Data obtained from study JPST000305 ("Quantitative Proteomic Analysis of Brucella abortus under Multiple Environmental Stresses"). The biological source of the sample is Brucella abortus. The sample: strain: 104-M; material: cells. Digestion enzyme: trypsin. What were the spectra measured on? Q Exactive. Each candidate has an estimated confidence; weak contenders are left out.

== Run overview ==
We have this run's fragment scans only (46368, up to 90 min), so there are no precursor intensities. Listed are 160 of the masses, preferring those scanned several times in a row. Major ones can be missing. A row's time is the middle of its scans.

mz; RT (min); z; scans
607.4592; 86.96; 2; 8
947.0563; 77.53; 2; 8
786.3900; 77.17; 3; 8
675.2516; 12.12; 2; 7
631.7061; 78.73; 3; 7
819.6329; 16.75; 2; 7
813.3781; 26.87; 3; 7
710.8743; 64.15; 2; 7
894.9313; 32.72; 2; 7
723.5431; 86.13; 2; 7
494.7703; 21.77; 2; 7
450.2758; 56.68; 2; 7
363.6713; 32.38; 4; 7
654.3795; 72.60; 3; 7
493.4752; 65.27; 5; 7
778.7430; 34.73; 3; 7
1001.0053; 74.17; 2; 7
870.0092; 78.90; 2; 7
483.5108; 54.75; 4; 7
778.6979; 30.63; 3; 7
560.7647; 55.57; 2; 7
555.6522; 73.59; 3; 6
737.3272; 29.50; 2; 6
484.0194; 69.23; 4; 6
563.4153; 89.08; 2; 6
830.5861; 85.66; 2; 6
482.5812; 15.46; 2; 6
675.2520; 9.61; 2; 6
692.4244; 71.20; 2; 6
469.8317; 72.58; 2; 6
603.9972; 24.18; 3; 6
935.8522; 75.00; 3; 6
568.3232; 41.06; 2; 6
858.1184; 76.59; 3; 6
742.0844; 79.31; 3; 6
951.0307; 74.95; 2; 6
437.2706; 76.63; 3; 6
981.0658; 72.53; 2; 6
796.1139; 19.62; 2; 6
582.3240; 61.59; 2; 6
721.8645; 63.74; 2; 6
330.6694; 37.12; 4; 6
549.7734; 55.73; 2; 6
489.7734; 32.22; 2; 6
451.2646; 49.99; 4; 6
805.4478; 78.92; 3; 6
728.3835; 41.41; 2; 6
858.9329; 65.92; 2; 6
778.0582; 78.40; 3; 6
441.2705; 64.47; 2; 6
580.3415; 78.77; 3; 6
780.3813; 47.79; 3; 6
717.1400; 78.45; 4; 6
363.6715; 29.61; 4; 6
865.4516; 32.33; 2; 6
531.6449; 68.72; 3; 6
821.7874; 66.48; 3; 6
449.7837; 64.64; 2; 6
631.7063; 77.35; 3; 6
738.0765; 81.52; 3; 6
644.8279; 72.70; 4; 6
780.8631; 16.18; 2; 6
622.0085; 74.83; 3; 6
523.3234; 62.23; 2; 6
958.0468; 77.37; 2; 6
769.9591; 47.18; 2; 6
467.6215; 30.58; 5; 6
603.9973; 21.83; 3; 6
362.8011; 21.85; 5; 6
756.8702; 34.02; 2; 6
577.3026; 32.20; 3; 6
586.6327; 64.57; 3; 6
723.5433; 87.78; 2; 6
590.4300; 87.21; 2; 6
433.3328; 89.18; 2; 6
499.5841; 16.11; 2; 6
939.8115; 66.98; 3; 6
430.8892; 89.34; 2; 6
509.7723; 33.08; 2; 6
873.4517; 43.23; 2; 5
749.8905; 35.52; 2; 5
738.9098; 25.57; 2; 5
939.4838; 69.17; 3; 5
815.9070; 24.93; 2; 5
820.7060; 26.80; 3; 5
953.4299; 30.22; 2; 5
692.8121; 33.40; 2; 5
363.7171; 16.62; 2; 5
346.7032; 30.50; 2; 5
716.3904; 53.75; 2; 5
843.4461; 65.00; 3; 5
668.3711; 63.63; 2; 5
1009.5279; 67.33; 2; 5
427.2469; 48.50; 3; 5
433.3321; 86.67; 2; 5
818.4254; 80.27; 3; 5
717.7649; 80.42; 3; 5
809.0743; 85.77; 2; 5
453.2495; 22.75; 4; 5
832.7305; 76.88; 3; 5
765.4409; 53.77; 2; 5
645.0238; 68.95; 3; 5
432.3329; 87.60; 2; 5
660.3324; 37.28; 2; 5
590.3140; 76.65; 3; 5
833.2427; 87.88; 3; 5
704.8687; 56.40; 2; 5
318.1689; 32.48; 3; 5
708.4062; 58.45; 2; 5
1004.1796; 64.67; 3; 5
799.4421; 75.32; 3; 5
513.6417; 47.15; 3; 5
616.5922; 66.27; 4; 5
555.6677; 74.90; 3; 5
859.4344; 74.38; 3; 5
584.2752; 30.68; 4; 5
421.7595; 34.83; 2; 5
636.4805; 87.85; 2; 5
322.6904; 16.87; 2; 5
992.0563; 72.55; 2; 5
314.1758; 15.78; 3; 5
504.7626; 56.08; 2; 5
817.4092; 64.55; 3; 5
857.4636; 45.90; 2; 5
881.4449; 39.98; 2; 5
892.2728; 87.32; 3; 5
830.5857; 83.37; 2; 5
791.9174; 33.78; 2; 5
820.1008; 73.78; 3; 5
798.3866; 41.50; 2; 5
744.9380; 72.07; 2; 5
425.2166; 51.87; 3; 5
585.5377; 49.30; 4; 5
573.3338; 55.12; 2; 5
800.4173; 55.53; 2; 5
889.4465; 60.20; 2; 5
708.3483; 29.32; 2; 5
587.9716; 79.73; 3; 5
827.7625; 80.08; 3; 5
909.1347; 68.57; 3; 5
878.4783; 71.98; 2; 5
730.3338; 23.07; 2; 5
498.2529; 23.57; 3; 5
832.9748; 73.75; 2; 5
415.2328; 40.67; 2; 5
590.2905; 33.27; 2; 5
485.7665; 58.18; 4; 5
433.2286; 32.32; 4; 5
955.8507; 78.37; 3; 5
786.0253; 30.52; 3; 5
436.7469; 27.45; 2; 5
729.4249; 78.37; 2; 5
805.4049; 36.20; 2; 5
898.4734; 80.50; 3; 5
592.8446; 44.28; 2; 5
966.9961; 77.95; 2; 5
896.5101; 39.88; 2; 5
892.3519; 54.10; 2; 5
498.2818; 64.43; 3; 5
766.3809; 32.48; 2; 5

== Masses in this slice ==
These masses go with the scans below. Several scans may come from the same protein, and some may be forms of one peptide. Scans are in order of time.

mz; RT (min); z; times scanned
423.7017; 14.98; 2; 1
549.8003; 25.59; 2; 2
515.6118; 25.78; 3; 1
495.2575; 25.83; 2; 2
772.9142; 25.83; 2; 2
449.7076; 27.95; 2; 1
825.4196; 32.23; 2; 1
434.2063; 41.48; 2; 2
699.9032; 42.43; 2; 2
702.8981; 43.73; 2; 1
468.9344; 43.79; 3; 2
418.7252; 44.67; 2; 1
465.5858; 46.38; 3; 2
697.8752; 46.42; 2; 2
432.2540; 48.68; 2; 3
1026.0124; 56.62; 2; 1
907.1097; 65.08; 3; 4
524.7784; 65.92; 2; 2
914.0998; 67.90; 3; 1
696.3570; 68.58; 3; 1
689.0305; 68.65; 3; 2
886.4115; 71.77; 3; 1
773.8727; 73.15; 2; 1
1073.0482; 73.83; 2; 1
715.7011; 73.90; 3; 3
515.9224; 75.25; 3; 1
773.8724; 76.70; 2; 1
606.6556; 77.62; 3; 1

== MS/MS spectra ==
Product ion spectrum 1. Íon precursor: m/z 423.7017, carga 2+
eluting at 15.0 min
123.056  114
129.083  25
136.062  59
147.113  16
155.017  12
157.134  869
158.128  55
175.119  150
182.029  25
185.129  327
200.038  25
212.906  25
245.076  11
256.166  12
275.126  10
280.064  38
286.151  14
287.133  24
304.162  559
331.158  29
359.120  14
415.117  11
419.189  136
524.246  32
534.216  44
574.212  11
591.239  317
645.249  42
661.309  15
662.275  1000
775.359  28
Fragment matches:
175.119	y1 +R
304.162	y2 +E
419.189	y3 +D
534.216	y4 +D
591.239	y5 +G
662.275	y6 +A
775.359	y7 +L
185.129	b2 +AL
256.166	b3 +A
286.151	y2-18
287.133	y2-17
574.212	y5-17
645.249	y6-17
157.134	a2
245.076	int(DE)
359.120	int(AGDD)
First choice: ALAGDDER [99%]
Protein: 6-phosphogluconolactonase (pgl, Q578Q8)

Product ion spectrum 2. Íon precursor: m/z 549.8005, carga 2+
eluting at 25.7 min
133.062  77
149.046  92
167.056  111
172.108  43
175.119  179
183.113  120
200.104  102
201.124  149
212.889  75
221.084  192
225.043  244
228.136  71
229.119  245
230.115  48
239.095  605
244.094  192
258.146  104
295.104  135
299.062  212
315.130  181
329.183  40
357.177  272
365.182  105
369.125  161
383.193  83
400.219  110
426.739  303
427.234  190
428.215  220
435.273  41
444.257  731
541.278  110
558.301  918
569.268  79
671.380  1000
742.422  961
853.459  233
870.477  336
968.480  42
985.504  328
Fragment matches:
175.119	y1 +R
444.257	y4 +PAT
558.301	y5 +N
671.380	y6 +I
742.422	y7 +A
870.477	y8 +Q
985.504	y9 +D
229.119	b2 +LD
357.177	b3 +Q
428.215	b4 +A
427.234	y4-17
853.459	y8-17
426.739	y8-18^2
968.480	y9-17
201.124	a2
329.183	a3
400.219	a4
172.108	int(QA-28)
200.104	int(QA)
228.136	int(IN)
244.094	int(DQ)
315.130	int(DQA)
First choice: LDQAINPATR [99%]
Protein: 6-phosphogluconolactonase (pgl, Q578Q8)

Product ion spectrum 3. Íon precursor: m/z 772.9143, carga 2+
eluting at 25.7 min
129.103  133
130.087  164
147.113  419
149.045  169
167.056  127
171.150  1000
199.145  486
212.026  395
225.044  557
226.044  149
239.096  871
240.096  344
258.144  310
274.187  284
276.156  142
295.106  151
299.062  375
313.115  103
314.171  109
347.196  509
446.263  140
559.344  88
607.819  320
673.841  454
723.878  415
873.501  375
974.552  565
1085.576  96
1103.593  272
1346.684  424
Fragment matches:
147.113	y1 +K
276.156	y2 +E
347.196	y3 +A
446.263	y4 +V
559.344	y5 +I
873.501	y8 +GKE
974.552	y9 +T
1103.593	y10 +E
1346.684	y12 +DQ
673.841	y12^2
199.145	b2 +VV
314.171	b3 +D
129.103	y1-18
130.087	y1-17
258.144	y2-18
1085.576	y10-18
607.819	y11-17^2
171.150	a2
First choice: VVDQETGKEIVAEK [99%]
Protein: Polyribonucleotide nucleotidyltransferase (pnp, Q57A96)

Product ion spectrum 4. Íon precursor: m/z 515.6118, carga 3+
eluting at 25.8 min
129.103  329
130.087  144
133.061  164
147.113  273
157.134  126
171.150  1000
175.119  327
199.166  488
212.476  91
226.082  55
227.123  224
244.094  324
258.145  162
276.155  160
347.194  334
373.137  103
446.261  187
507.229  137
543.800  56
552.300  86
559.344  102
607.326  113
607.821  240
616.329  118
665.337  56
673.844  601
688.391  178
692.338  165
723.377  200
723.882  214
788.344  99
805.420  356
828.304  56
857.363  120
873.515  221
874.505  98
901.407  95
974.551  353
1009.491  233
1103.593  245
Same neutral mass as scan 3, in a different charge state and at about the same time. Recurring here: that scan's y1, y2, y3, y4, y5, y9, y10 and y12^2.
Fragment matches:
147.113	y1 +K
276.155	y2 +E
347.194	y3 +A
446.261	y4 +V
559.344	y5 +I
688.391	y6 +E
974.551	y9 +TGK
1103.593	y10 +E
552.300	y10^2
616.329	y11^2 +Q
673.844	y12^2 +D
723.377	y13^2 +V
129.103	y1-18
130.087	y1-17
258.145	y2-18
607.326	y11-18^2
607.821	y11-17^2
665.337	y12-17^2
171.150	a2
244.094	int(DQ)
373.137	int(DQE)
723.882	y13^2 13C
First choice: VVDQETGKEIVAEK [99%]
Protein: Polyribonucleotide nucleotidyltransferase (pnp, Q57A96)

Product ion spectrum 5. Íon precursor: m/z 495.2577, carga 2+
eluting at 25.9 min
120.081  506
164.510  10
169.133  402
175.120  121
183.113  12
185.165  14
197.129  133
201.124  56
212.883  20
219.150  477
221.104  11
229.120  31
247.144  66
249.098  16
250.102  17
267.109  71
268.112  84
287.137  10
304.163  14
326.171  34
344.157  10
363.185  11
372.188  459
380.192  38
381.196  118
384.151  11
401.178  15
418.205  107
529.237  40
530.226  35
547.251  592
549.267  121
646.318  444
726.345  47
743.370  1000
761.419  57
Fragment matches:
175.120	y1 +R
304.163	y2 +E
418.205	y3 +N
547.251	y4 +E
646.318	y5 +V
743.370	y6 +P
372.188	y6^2
247.144	b2 +FV
287.137	y2-17
401.178	y3-17
529.237	y4-18
530.226	y4-17
726.345	y6-17
363.185	y6-18^2
219.150	a2
169.133	int(VP-28)
197.129	int(VP)
201.124	int(VE-28)
229.120	int(VE)
326.171	int(PVE)
120.081	F immonium
First choice: FVPVENER [99%]
Protein: 6-phosphogluconolactonase (pgl, Q578Q8)

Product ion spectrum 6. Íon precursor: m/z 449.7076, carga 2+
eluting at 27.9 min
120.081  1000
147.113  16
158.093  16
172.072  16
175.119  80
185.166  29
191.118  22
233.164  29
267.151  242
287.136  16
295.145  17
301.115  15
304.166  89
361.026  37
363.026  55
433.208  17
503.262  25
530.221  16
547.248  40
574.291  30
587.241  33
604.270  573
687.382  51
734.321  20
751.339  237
Fragment matches:
175.119	y1 +R
304.166	y2 +E
433.208	y3 +E
547.248	y4 +N
604.270	y5 +G
751.339	y6 +F
295.145	b2 +FF
158.093	y1-17
287.136	y2-17
530.221	y4-17
587.241	y5-17
267.151	a2
172.072	int(GN)
301.115	int(GNE)
120.081	F immonium
First choice: FFGNEER [99%]
Protein: Nicotinate phosphoribosyltransferase (pncB, Q57FQ9)

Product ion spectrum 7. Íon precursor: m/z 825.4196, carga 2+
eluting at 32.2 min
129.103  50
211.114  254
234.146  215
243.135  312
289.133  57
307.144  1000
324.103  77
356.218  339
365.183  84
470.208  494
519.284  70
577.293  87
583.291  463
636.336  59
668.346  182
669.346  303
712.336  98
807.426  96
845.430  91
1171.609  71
Fragment matches: no assignments
First choice: no peptide assigned

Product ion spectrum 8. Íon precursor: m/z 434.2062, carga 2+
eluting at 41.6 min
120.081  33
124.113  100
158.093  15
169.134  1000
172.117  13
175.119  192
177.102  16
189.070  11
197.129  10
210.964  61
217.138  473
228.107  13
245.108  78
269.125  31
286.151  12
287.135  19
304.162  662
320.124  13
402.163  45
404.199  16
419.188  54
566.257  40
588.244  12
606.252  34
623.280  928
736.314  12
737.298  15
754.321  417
Fragment matches:
175.119	y1 +R
304.162	y2 +E
419.188	y3 +D
566.257	y4 +F
623.280	y5 +G
754.321	y6 +M
158.093	y1-17
286.151	y2-18
287.135	y2-17
402.163	y3-17
606.252	y5-17
736.314	y6-18
737.298	y6-17
217.138	a2
189.070	int(MG)
320.124	int(GFD)
120.081	F immonium
First choice: LMGFDER [99%]
Protein: Polyribonucleotide nucleotidyltransferase (pnp, Q57A96)

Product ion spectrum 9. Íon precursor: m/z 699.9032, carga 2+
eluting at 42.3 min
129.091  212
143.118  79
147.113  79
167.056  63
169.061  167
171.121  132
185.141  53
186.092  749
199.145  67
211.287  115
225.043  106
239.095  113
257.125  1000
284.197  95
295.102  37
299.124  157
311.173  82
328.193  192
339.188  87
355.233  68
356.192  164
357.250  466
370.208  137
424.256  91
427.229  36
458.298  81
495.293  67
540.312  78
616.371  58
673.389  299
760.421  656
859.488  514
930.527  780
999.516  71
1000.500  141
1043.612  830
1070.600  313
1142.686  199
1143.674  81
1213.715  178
Fragment matches:
147.113	y1 +K
357.250	y3 +PL
458.298	y4 +T
616.371	y6 +GT
673.389	y7 +G
760.421	y8 +S
859.488	y9 +V
930.527	y10 +A
1043.612	y11 +L
1142.686	y12 +V
1213.715	y13 +A
257.125	b3 +GQA
356.192	b4 +V
540.312	b6 +LA
328.193	y7-18^2
169.061	b2-17
284.197	int(AVL)
355.233	int(AVLA)
First choice: GQAVLAVSGGTTPLK [99%]
Protein: 6-phosphogluconolactonase (pgl, Q578Q8)

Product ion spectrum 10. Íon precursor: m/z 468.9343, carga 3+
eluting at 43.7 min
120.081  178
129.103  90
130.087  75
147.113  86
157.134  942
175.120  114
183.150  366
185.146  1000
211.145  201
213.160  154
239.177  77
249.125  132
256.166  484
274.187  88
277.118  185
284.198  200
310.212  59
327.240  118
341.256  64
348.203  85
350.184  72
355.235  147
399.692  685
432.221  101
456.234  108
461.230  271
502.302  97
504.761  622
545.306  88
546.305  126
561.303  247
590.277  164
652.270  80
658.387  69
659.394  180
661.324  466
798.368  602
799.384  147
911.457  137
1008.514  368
Fragment matches:
147.113	y1 +K
590.277	y6
661.324	y7 +A
798.368	y8 +H
399.692	y8^2
911.457	y9 +I
456.234	y9^2
1008.514	y10 +P
504.761	y10^2
561.303	y11^2 +L
284.198	b3 +ALV
129.103	y1-18
130.087	y1-17
157.134	a2
183.150	int(LP-28)
211.145	int(LP)
213.160	int(LV)
310.212	int(VLP)
348.203	int(PIH)
First choice: ALVLPIHAEGAGEK [99%]
Protein: 6-phosphogluconolactonase (pgl, Q578Q8)

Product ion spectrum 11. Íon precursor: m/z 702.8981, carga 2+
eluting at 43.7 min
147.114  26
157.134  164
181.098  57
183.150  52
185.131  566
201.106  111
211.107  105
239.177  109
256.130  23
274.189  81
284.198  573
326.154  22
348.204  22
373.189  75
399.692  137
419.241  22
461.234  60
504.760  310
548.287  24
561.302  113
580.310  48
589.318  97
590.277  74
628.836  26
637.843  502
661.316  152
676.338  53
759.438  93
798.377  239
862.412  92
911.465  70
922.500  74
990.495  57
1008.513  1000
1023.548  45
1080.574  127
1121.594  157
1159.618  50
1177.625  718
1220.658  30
Same neutral mass as scan 10, in a different charge state and at about the same time. The peaks in common include that scan's y6, y7, y8, y8^2, y9, y10, y10^2 and y11^2.
Fragment matches:
147.114	y1 +K
461.234	y5
590.277	y6 +E
661.316	y7 +A
798.377	y8 +H
399.692	y8^2
911.465	y9 +I
1008.513	y10 +P
504.760	y10^2
1121.594	y11 +L
561.302	y11^2
1220.658	y12 +V
185.131	b2 +AL
284.198	b3 +V
990.495	y10-18
157.134	a2
348.204	int(PIH)
419.241	int(PIHA)
548.287	int(PIHAE)
First choice: ALVLPIHAEGAGEK [99%]
Protein: 6-phosphogluconolactonase (pgl, Q578Q8)
Likely co-fragmented peptide: MPPGTYGTVVEVR, charge 2, m/z 703.36; its peaks: y2 274.189, b3 326.154, y7 759.438, y8 922.500, y9 1023.548, y10 1080.574, y11 1177.625

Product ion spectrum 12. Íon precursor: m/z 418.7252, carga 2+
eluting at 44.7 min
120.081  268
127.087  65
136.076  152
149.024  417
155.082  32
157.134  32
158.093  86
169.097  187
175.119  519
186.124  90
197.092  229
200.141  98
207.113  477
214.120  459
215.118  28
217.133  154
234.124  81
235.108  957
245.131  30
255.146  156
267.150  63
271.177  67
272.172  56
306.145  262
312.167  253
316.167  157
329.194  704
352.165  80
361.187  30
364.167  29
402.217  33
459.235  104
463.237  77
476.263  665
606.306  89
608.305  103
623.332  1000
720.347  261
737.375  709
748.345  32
Fragment matches:
175.119	y1 +R
272.172	y2 +P
329.194	y3 +G
476.263	y4 +F
623.332	y5 +F
312.167	y5^2
737.375	y6 +N
214.120	b2 +VN
361.187	b3 +F
158.093	y1-17
255.146	y2-17
459.235	y4-17
606.306	y5-17
720.347	y6-17
197.092	b2-17
186.124	a2
127.087	int(GP-28)
155.082	int(GP)
352.165	int(FFG)
120.081	F immonium
First choice: VNFFGPR [99%]
Protein: Polyribonucleotide nucleotidyltransferase (pnp, Q57A96)

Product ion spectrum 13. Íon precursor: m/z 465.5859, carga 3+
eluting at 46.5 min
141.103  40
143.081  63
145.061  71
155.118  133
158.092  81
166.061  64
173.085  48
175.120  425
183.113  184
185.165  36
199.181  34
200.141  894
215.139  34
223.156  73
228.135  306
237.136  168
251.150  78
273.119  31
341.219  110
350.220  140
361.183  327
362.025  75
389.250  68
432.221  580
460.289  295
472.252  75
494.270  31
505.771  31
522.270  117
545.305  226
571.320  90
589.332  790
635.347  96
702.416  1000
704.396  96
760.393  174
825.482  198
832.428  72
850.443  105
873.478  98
Fragment matches:
175.120	y1 +R
361.183	y3 +AD
432.221	y4 +A
545.305	y5 +L
760.393	y7 +SQ
873.478	y8 +I
505.771	y9^2 +H
522.270	b5
635.347	b6 +I
850.443	b8 +SQ
158.092	y1-17
273.119	y2-17
832.428	b8-18
145.061	a2
494.270	a5
350.220	int(LVH)
First choice: DGLVHISQLAADR [99%]
Protein: Polyribonucleotide nucleotidyltransferase (pnp, Q57A96)
Likely co-fragmented peptide: NLIEATLR, charge 2, m/z 465.28; its peaks: b2 228.135, b3 341.219, y3 389.250, y4 460.289, y5 589.332, y6 702.416

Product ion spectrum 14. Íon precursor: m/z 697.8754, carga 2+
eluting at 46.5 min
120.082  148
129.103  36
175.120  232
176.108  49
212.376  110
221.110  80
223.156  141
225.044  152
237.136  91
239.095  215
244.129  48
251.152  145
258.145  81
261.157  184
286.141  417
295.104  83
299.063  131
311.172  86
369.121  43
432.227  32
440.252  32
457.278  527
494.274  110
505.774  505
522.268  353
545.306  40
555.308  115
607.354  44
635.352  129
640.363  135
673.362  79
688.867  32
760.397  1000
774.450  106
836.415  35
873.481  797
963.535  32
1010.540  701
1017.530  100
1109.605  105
Same neutral mass as scan 13, at another charge and at about the same time. Shared peaks include scan 13's b5, b6, y1, y5, y7, y8 and y9^2.
Fragment matches:
175.120	y1 +R
545.306	y5
673.362	y6 +Q
760.397	y7 +S
873.481	y8 +I
1010.540	y9 +H
505.774	y9^2
1109.605	y10 +V
555.308	y10^2
640.363	y12^2 +GL
286.141	b3 +DGL
522.268	b5 +VH
635.352	b6 +I
963.535	b9 +SQL
1017.530	b10-17
258.145	a3
494.274	a5
607.354	a6
688.867	parent-18^2
223.156	int(HI-28)
237.136	int(VH)
251.152	int(HI)
First choice: DGLVHISQLAADR [99%]
Protein: Polyribonucleotide nucleotidyltransferase (pnp, Q57A96)

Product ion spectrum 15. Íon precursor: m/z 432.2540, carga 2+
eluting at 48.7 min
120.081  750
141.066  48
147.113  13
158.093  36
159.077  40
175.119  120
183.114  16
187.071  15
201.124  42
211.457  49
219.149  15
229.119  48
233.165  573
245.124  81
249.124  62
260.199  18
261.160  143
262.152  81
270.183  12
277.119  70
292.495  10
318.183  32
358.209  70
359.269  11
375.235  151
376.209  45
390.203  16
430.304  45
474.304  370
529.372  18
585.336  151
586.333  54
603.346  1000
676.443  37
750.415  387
Fragment matches:
175.119	y1 +R
262.152	y2 +S
375.235	y3 +L
474.304	y4 +V
603.346	y5 +E
750.415	y6 +F
261.160	b2 +LF
390.203	b3 +E
158.093	y1-17
245.124	y2-17
358.209	y3-17
585.336	y5-18
233.165	a2
183.114	int(LS-18)
201.124	int(LS)
229.119	int(EV)
249.124	int(FE-28)
277.119	int(FE)
120.081	F immonium
First choice: LFEVLSR [99%]
Protein: 6-phosphogluconolactonase (pgl, Q578Q8)

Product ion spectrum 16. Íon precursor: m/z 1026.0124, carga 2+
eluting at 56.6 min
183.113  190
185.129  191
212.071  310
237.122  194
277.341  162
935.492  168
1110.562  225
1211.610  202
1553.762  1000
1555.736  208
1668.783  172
Fragment matches: no assignments
First choice: none found

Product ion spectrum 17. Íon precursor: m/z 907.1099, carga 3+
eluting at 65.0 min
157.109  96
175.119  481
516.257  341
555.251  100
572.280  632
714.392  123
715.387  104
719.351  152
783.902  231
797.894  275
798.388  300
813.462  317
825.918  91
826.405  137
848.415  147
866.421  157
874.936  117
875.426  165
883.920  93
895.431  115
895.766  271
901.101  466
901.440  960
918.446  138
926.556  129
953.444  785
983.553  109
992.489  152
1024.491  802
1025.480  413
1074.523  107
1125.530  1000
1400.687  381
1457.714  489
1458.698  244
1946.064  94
Fragment matches:
175.119	y1 +R
572.280	y5
719.351	y6 +F
866.421	y7 +F
953.444	y8 +S
1024.491	y9 +A
1125.530	y10 +T
516.257	b4
714.392	b6 +VV
813.462	b7 +V
926.556	b8 +L
983.553	b9 +G
1400.687	b13
1457.714	b14 +G
797.894	b15^2 +H
848.415	b16^2 +T
883.920	b17^2 +A
1074.523	b20^2 +SFF
157.109	y1-18
555.251	y5-17
874.936	b17-18^2
875.426	b17-17^2
918.446	b18-18^2
992.489	b19-17^2
901.101	parent-18^3
901.440	parent-17^3
798.388	b15^2 13C
First choice: RPFDVVVLGMGNDGHTASFFPNADR [99%]
Protein: 6-phosphogluconolactonase (pgl, Q578Q8)

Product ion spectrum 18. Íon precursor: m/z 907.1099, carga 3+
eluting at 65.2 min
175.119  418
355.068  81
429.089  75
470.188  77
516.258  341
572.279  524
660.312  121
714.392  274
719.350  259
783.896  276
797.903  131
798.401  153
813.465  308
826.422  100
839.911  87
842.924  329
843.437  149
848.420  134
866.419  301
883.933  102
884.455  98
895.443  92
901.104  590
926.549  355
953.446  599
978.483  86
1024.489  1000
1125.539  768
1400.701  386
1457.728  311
Same precursor as scan 17 and at about the same time. The peaks in common include that scan's b17^2, y1, y5, y6, y7, y8, y9 and y10.
Fragment matches:
175.119	y1 +R
572.279	y5
719.350	y6 +F
866.419	y7 +F
953.446	y8 +S
1024.489	y9 +A
1125.539	y10 +T
660.312	y12^2 +GH
516.258	b4
714.392	b6 +VV
813.465	b7 +V
926.549	b8 +L
1400.701	b13
1457.728	b14 +G
797.903	b15^2 +H
848.420	b16^2 +T
883.933	b17^2 +A
839.911	b16-17^2
901.104	parent-18^3
798.401	b15^2 13C
First choice: RPFDVVVLGMGNDGHTASFFPNADR [99%]
Protein: 6-phosphogluconolactonase (pgl, Q578Q8)

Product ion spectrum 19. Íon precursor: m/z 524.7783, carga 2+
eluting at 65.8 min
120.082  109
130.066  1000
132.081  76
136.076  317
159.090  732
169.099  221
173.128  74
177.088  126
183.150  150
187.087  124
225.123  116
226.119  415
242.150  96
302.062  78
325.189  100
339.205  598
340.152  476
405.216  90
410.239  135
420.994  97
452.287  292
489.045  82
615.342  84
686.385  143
Fragment matches:
177.088	y2 +AS
169.099	b2 +AP
410.239	b4 +IQ
686.385	b6 +LY
339.205	int(PIQ)
405.216	int(QLY)
452.287	int(PIQL)
136.076	Y immonium
159.090	W immonium
First choice: APIQLYWAS [98%]
Protein: 6-phosphogluconolactonase (pgl, Q578Q8)

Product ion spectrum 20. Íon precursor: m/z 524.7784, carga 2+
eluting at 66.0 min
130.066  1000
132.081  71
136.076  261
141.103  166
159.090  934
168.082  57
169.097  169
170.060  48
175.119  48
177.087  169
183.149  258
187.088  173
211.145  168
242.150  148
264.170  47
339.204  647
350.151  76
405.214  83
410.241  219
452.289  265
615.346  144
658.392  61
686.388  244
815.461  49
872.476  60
Same precursor as scan 19 and at about the same time. Shared peaks include that scan's b2, b4, b6 and y2.
Fragment matches:
177.087	y2 +AS
169.097	b2 +AP
410.241	b4 +IQ
686.388	b6 +LY
872.476	b7 +W
264.170	b3-18
141.103	a2
658.392	a6
183.149	int(PI-28)
211.145	int(PI)
242.150	int(IQ)
339.204	int(PIQ)
350.151	int(YW)
405.214	int(QLY)
452.289	int(PIQL)
136.076	Y immonium
159.090	W immonium
First choice: APIQLYWAS [98%]
Protein: 6-phosphogluconolactonase (pgl, Q578Q8)

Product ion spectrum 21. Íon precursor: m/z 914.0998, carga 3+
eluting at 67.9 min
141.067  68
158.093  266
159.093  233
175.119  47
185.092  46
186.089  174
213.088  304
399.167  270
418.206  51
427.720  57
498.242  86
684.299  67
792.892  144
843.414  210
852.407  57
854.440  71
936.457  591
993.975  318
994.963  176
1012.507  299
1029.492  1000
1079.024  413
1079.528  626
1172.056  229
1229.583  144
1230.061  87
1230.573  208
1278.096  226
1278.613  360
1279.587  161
Fragment matches:
175.119	y1 +R
418.206	y4 +GGE
854.440	y8
427.720	y8^2
1012.507	y10 +SA
792.892	y15^2
843.414	y16^2 +T
936.457	y17^2 +W
993.975	y18^2 +D
1029.492	y19^2 +A
1079.024	y20^2 +V
1172.056	y21^2 +W
1229.583	y22^2 +D
1278.096	y23^2 +P
852.407	y23^3
186.089	b2 +NA
498.242	y10-17^2
158.093	a2
185.092	int(PD-28)
213.088	int(PD)
399.167	int(PDW)
684.299	int(PDWVAD)
159.093	W immonium
1079.528	y20^2 13C
First choice: NAPDWVADWTGFRPDSAPPIEGGER [99%]
Protein: Nicotinate phosphoribosyltransferase (pncB, Q57FQ9)

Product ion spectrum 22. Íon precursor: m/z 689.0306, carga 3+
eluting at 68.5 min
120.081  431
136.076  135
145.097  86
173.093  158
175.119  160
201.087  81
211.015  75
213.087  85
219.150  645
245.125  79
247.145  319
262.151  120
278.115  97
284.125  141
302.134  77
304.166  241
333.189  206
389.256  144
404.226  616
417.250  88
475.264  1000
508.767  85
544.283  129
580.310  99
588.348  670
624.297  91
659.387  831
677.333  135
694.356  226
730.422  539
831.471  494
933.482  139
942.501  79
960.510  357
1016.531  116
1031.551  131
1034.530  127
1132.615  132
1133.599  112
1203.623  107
Fragment matches:
175.119	y1 +R
262.151	y2 +S
333.189	y3 +A
404.226	y4 +A
475.264	y5 +A
588.348	y6 +L
659.387	y7 +A
730.422	y8 +A
831.471	y9 +T
960.510	y10 +E
1031.551	y11 +A
247.145	b2 +FV
304.166	b3 +G
417.250	b4 +L
580.310	b5 +Y
694.356	b6 +N
933.482	b9 +PAA
1034.530	b10 +T
245.125	y2-17
942.501	y10-18
677.333	b6-17
1016.531	b10-18
219.150	a2
389.256	a4
145.097	int(AT-28)
173.093	int(AT)
201.087	int(AE)
278.115	int(YN)
284.125	int(TAE-18)
302.134	int(TAE)
120.081	F immonium
136.076	Y immonium
First choice: FVGLYNPAATAETAALAAASR [99%]
Protein: 6-phosphogluconolactonase (pgl, Q578Q8)

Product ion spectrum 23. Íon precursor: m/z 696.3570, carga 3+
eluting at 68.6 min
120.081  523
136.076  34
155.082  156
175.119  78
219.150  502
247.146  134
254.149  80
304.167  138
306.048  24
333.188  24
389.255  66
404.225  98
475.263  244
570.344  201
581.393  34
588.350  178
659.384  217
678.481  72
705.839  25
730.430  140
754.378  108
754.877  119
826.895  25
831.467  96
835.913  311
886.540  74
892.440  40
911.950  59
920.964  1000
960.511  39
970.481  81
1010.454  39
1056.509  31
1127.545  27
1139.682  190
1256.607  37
Fragment matches: no assignments
First choice: no reliable match

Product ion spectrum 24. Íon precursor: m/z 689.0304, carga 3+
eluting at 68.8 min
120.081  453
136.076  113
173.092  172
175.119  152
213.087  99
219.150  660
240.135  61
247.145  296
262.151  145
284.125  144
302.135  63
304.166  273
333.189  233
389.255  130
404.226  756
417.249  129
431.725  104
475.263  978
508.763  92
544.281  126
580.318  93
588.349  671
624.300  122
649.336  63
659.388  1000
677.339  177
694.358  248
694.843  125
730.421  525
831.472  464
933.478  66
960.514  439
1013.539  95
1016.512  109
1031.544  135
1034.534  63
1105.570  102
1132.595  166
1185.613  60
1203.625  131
Same precursor as scan 22 and at about the same time. Recurring here: scan 22's y4, y5, y6, y7, y8, y9, y10 and y11.
Fragment matches:
175.119	y1 +R
262.151	y2 +S
333.189	y3 +A
404.226	y4 +A
475.263	y5 +A
588.349	y6 +L
659.388	y7 +A
730.421	y8 +A
831.472	y9 +T
960.514	y10 +E
1031.544	y11 +A
1132.595	y12 +T
1203.625	y13 +A
247.145	b2 +FV
304.166	b3 +G
417.249	b4 +L
580.318	b5 +Y
694.358	b6 +N
933.478	b9 +PAA
1034.534	b10 +T
1105.570	b11 +A
1013.539	y11-18
1185.613	y13-18
677.339	b6-17
1016.512	b10-18
219.150	a2
389.255	a4
173.092	int(AT)
240.135	int(PAA)
284.125	int(TAE-18)
302.135	int(TAE)
120.081	F immonium
136.076	Y immonium
First choice: FVGLYNPAATAETAALAAASR [99%]
Protein: 6-phosphogluconolactonase (pgl, Q578Q8)

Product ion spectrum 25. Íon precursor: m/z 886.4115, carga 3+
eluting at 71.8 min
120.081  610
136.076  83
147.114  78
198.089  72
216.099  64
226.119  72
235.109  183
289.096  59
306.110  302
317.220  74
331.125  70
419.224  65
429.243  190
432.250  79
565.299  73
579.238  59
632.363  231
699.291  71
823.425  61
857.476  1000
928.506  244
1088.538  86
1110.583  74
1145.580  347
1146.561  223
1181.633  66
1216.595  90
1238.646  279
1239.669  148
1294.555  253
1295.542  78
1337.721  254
Fragment matches:
147.114	y1 +K
317.220	y3 +GL
432.250	y4 +D
632.363	y6 +SI
857.476	y8 +PQ
429.243	y8^2
928.506	y9 +A
1088.538	y10 +C[Carbamidomethyl]
1145.580	y11 +G
1216.595	y12 +A
579.238	b5
1294.555	b12
198.089	int(TN-18)
216.099	int(TN)
226.119	int(PQ)
289.096	int(AGC[Carbamidomethyl])
331.125	int(TND)
120.081	F immonium
First choice: MGFGWGTNLTNDFAGC[Carbamidomethyl]APQSIDGLK [90%]
Protein: Nicotinate phosphoribosyltransferase (pncB, Q57FQ9)

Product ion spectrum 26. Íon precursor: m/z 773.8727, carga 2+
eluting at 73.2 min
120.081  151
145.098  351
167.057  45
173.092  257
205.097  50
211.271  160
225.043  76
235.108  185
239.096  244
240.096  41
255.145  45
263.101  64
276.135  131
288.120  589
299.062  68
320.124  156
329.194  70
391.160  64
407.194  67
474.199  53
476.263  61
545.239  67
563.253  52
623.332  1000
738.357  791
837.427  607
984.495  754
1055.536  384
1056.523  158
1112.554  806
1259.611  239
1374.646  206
Compared with scan 12, this peptide measures about 710.30 Da heavier. Shared peaks include that scan's y3, y4 and y5.
Fragment matches:
329.194	y3 +GPR
476.263	y4 +F
623.332	y5 +F
738.357	y6 +N[Deamidated]
837.427	y7 +V
984.495	y8 +F
1055.536	y9 +A
1112.554	y10 +G
1374.646	y12 +DF
173.092	b2 +TA
288.120	b3 +D
563.253	b6 +FGA
255.145	y2-17
474.199	b5-18
545.239	b6-18
145.098	a2
205.097	int(FG)
235.108	int(DF-28)
263.101	int(DF)
276.135	int(FGA)
320.124	int(DFG)
391.160	int(ADFG)
120.081	F immonium
First choice: TADFGAFVN[Deamidated]FFGPR [99%]
Protein: Polyribonucleotide nucleotidyltransferase (pnp, Q57A96)

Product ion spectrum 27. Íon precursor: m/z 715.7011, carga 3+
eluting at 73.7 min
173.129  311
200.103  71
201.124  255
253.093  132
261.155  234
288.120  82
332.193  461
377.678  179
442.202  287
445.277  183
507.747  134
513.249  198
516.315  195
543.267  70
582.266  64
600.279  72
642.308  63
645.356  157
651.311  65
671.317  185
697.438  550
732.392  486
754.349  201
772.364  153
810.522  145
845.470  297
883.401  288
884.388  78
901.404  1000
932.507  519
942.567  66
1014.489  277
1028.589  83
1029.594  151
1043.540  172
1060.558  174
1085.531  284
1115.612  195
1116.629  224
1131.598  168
Fragment matches:
261.155	y2 +NK
332.193	y3 +A
445.277	y4 +I
516.315	y5 +A
645.356	y6 +E
732.392	y7 +S
845.470	y8 +L
932.507	y9 +S
1060.558	y10 +Q
1131.598	y11 +A
253.093	b2 +HD
513.249	b4 +FI
600.279	b5 +S
671.317	b6 +A
772.364	b7 +T
901.404	b8 +E
1014.489	b9 +L
507.747	b9^2
1085.531	b10 +A
543.267	b10^2
1043.540	y10-17
582.266	b5-18
754.349	b7-18
377.678	b7-18^2
883.401	b8-18
442.202	b8-18^2
642.308	b12-17^2
173.129	int(IS-28)
200.103	int(AQ)
201.124	int(IS)
288.120	int(SEA)
First choice: HDFISATELAQSLSEAIANK [99%]
Protein: 6-phosphogluconolactonase (pgl, Q578Q8)

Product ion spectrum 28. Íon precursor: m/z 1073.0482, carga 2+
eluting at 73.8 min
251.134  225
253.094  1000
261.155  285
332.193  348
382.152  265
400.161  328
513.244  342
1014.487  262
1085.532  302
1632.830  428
The same neutral mass as scan 27, in a different charge state and at about the same time. Recurring here: that scan's b2, b4, b9, b10, y2 and y3.
Fragment matches:
261.155	y2 +NK
332.193	y3 +A
1632.830	y16
253.094	b2 +HD
400.161	b3 +F
513.244	b4 +I
1014.487	b9
1085.532	b10 +A
382.152	b3-18
First choice: HDFISATELAQSLSEAIANK [90%]
Protein: 6-phosphogluconolactonase (pgl, Q578Q8)

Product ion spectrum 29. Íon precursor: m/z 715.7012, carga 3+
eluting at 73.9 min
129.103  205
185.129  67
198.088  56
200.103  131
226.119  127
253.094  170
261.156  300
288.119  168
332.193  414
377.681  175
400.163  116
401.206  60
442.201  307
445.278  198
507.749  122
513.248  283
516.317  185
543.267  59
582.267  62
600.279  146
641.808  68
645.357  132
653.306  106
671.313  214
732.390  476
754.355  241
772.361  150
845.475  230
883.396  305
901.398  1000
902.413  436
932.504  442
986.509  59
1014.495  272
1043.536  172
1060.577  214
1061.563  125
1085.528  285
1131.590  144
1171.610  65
Same neutral mass as scan 28, at another charge and at about the same time. Shared peaks include scan 28's b2, b3, b4, b9, b10, y2 and y3.
Fragment matches:
261.156	y2 +NK
332.193	y3 +A
445.278	y4 +I
516.317	y5 +A
645.357	y6 +E
732.390	y7 +S
845.475	y8 +L
932.504	y9 +S
1060.577	y10 +Q
253.094	b2 +HD
400.163	b3 +F
513.248	b4 +I
600.279	b5 +S
671.313	b6 +A
772.361	b7 +T
901.398	b8 +E
1014.495	b9 +L
507.749	b9^2
1085.528	b10 +A
543.267	b10^2
129.103	y1-18
1043.536	y10-17
582.267	b5-18
653.306	b6-18
754.355	b7-18
377.681	b7-18^2
883.396	b8-18
442.201	b8-18^2
641.808	b12-18^2
185.129	int(LA)
200.103	int(AQ)
288.119	int(SEA)
401.206	int(LSEA)
First choice: HDFISATELAQSLSEAIANK [99%]
Protein: 6-phosphogluconolactonase (pgl, Q578Q8)

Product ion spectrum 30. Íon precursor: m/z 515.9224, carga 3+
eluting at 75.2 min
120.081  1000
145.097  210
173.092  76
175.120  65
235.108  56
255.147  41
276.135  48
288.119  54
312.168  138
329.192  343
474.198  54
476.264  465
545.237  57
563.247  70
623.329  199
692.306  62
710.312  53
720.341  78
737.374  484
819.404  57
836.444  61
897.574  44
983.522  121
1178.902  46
Against scan 26, the neutral mass is about 0.99 Da lighter. Recurring here: that scan's b2, b3, b6, y3, y4 and y5. Shifted by that mass: scan 26's y6 to 737.374, y7 to 836.444, y8 to 983.522.
Fragment matches:
175.120	y1 +R
329.192	y3 +GP
476.264	y4 +F
623.329	y5 +F
312.168	y5^2
737.374	y6 +N
836.444	y7 +V
983.522	y8 +F
173.092	b2 +TA
288.119	b3 +D
563.247	b6 +FGA
710.312	b7 +F
255.147	y2-17
720.341	y6-17
819.404	y7-17
474.198	b5-18
545.237	b6-18
692.306	b7-18
145.097	a2
276.135	int(FGA)
120.081	F immonium
First choice: TADFGAFVNFFGPR [99%]
Protein: Polyribonucleotide nucleotidyltransferase (pnp, Q57A96)

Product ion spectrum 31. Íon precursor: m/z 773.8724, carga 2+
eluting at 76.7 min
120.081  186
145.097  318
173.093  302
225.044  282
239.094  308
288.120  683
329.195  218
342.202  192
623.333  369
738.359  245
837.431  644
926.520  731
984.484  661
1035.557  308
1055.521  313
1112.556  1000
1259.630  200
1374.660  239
Same precursor as scan 26, but 4 min later. The peaks in common include scan 26's b2, b3, y3, y5, y6, y7, y10 and y12.
Fragment matches:
329.195	y3 +GPR
623.333	y5 +FF
738.359	y6 +N[Deamidated]
837.431	y7 +V
1112.556	y10 +GAF
1259.630	y11 +F
1374.660	y12 +D
173.093	b2 +TA
288.120	b3 +D
145.097	a2
120.081	F immonium
First choice: TADFGAFVN[Deamidated]FFGPR [99%]
Protein: Polyribonucleotide nucleotidyltransferase (pnp, Q57A96)

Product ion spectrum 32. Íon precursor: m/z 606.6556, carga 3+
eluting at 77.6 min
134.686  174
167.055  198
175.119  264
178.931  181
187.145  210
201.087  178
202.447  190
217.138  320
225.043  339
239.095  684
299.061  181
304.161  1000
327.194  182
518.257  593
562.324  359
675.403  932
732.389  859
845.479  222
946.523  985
Fragment matches:
175.119	y1 +R
304.161	y2 +E
518.257	y4 +VD
732.389	y6 +TL
845.479	y7 +I
946.523	y8 +T
217.138	a2
First choice: MIDWNLVTITLVDER [90%]
Protein: 6-phosphogluconolactonase (pgl, Q578Q8)

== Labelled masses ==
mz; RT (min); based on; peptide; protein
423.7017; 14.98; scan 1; ALAGDDER; pgl
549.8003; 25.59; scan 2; LDQAINPATR; pgl
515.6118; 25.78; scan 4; VVDQETGKEIVAEK; pnp
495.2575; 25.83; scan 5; FVPVENER; pgl
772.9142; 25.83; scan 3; VVDQETGKEIVAEK; pnp
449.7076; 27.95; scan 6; FFGNEER; pncB
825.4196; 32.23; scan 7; unknown; -
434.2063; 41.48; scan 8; LMGFDER; pnp
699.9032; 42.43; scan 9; GQAVLAVSGGTTPLK; pgl
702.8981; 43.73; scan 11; ALVLPIHAEGAGEK; pgl
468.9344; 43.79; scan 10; ALVLPIHAEGAGEK; pgl
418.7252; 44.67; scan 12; VNFFGPR; pnp
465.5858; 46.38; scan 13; DGLVHISQLAADR; pnp
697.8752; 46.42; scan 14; DGLVHISQLAADR; pnp
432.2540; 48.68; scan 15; LFEVLSR; pgl
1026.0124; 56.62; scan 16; unknown; -
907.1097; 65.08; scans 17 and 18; RPFDVVVLGMGNDGHTASFFPNADR; pgl
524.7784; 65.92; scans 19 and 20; APIQLYWAS; pgl
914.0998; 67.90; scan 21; NAPDWVADWTGFRPDSAPPIEGGER; pncB
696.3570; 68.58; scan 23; unknown; -
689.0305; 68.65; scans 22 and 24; FVGLYNPAATAETAALAAASR; pgl
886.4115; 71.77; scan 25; MGFGWGTNLTNDFAGC[Carbamidomethyl]APQSIDGLK; pncB
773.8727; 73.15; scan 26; TADFGAFVN[Deamidated]FFGPR; pnp
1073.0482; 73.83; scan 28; HDFISATELAQSLSEAIANK; pgl
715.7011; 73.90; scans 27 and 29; HDFISATELAQSLSEAIANK; pgl
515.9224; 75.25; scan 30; TADFGAFVNFFGPR; pnp
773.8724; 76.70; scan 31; TADFGAFVN[Deamidated]FFGPR; pnp
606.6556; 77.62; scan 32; MIDWNLVTITLVDER; pgl

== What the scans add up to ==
- Scans 1, 2, 5, 9, 10, 11, 15, 17, 18, 19, 20, 22, 24, 27, 28, 29 and 32: 11 peptides of 6-phosphogluconolactonase (pgl, Q578Q8). These scans cover residues 6-25, 34-55, 57-79, 99-119, 125-173, 204-211 and 224-232 of its 232 residues.
- Scans 3, 4, 8, 12, 13, 14, 26, 30 and 31: 5 peptides of Polyribonucleotide nucleotidyltransferase (pnp, Q57A96). These scans cover residues 634-660, 678-684 and 693-706 of its 714 residues.
- Scans 6, 21 and 25: 3 peptides of Nicotinate phosphoribosyltransferase (pncB, Q57FQ9). These scans cover residues 293-317, 358-382 and 421-427 of its 434 residues.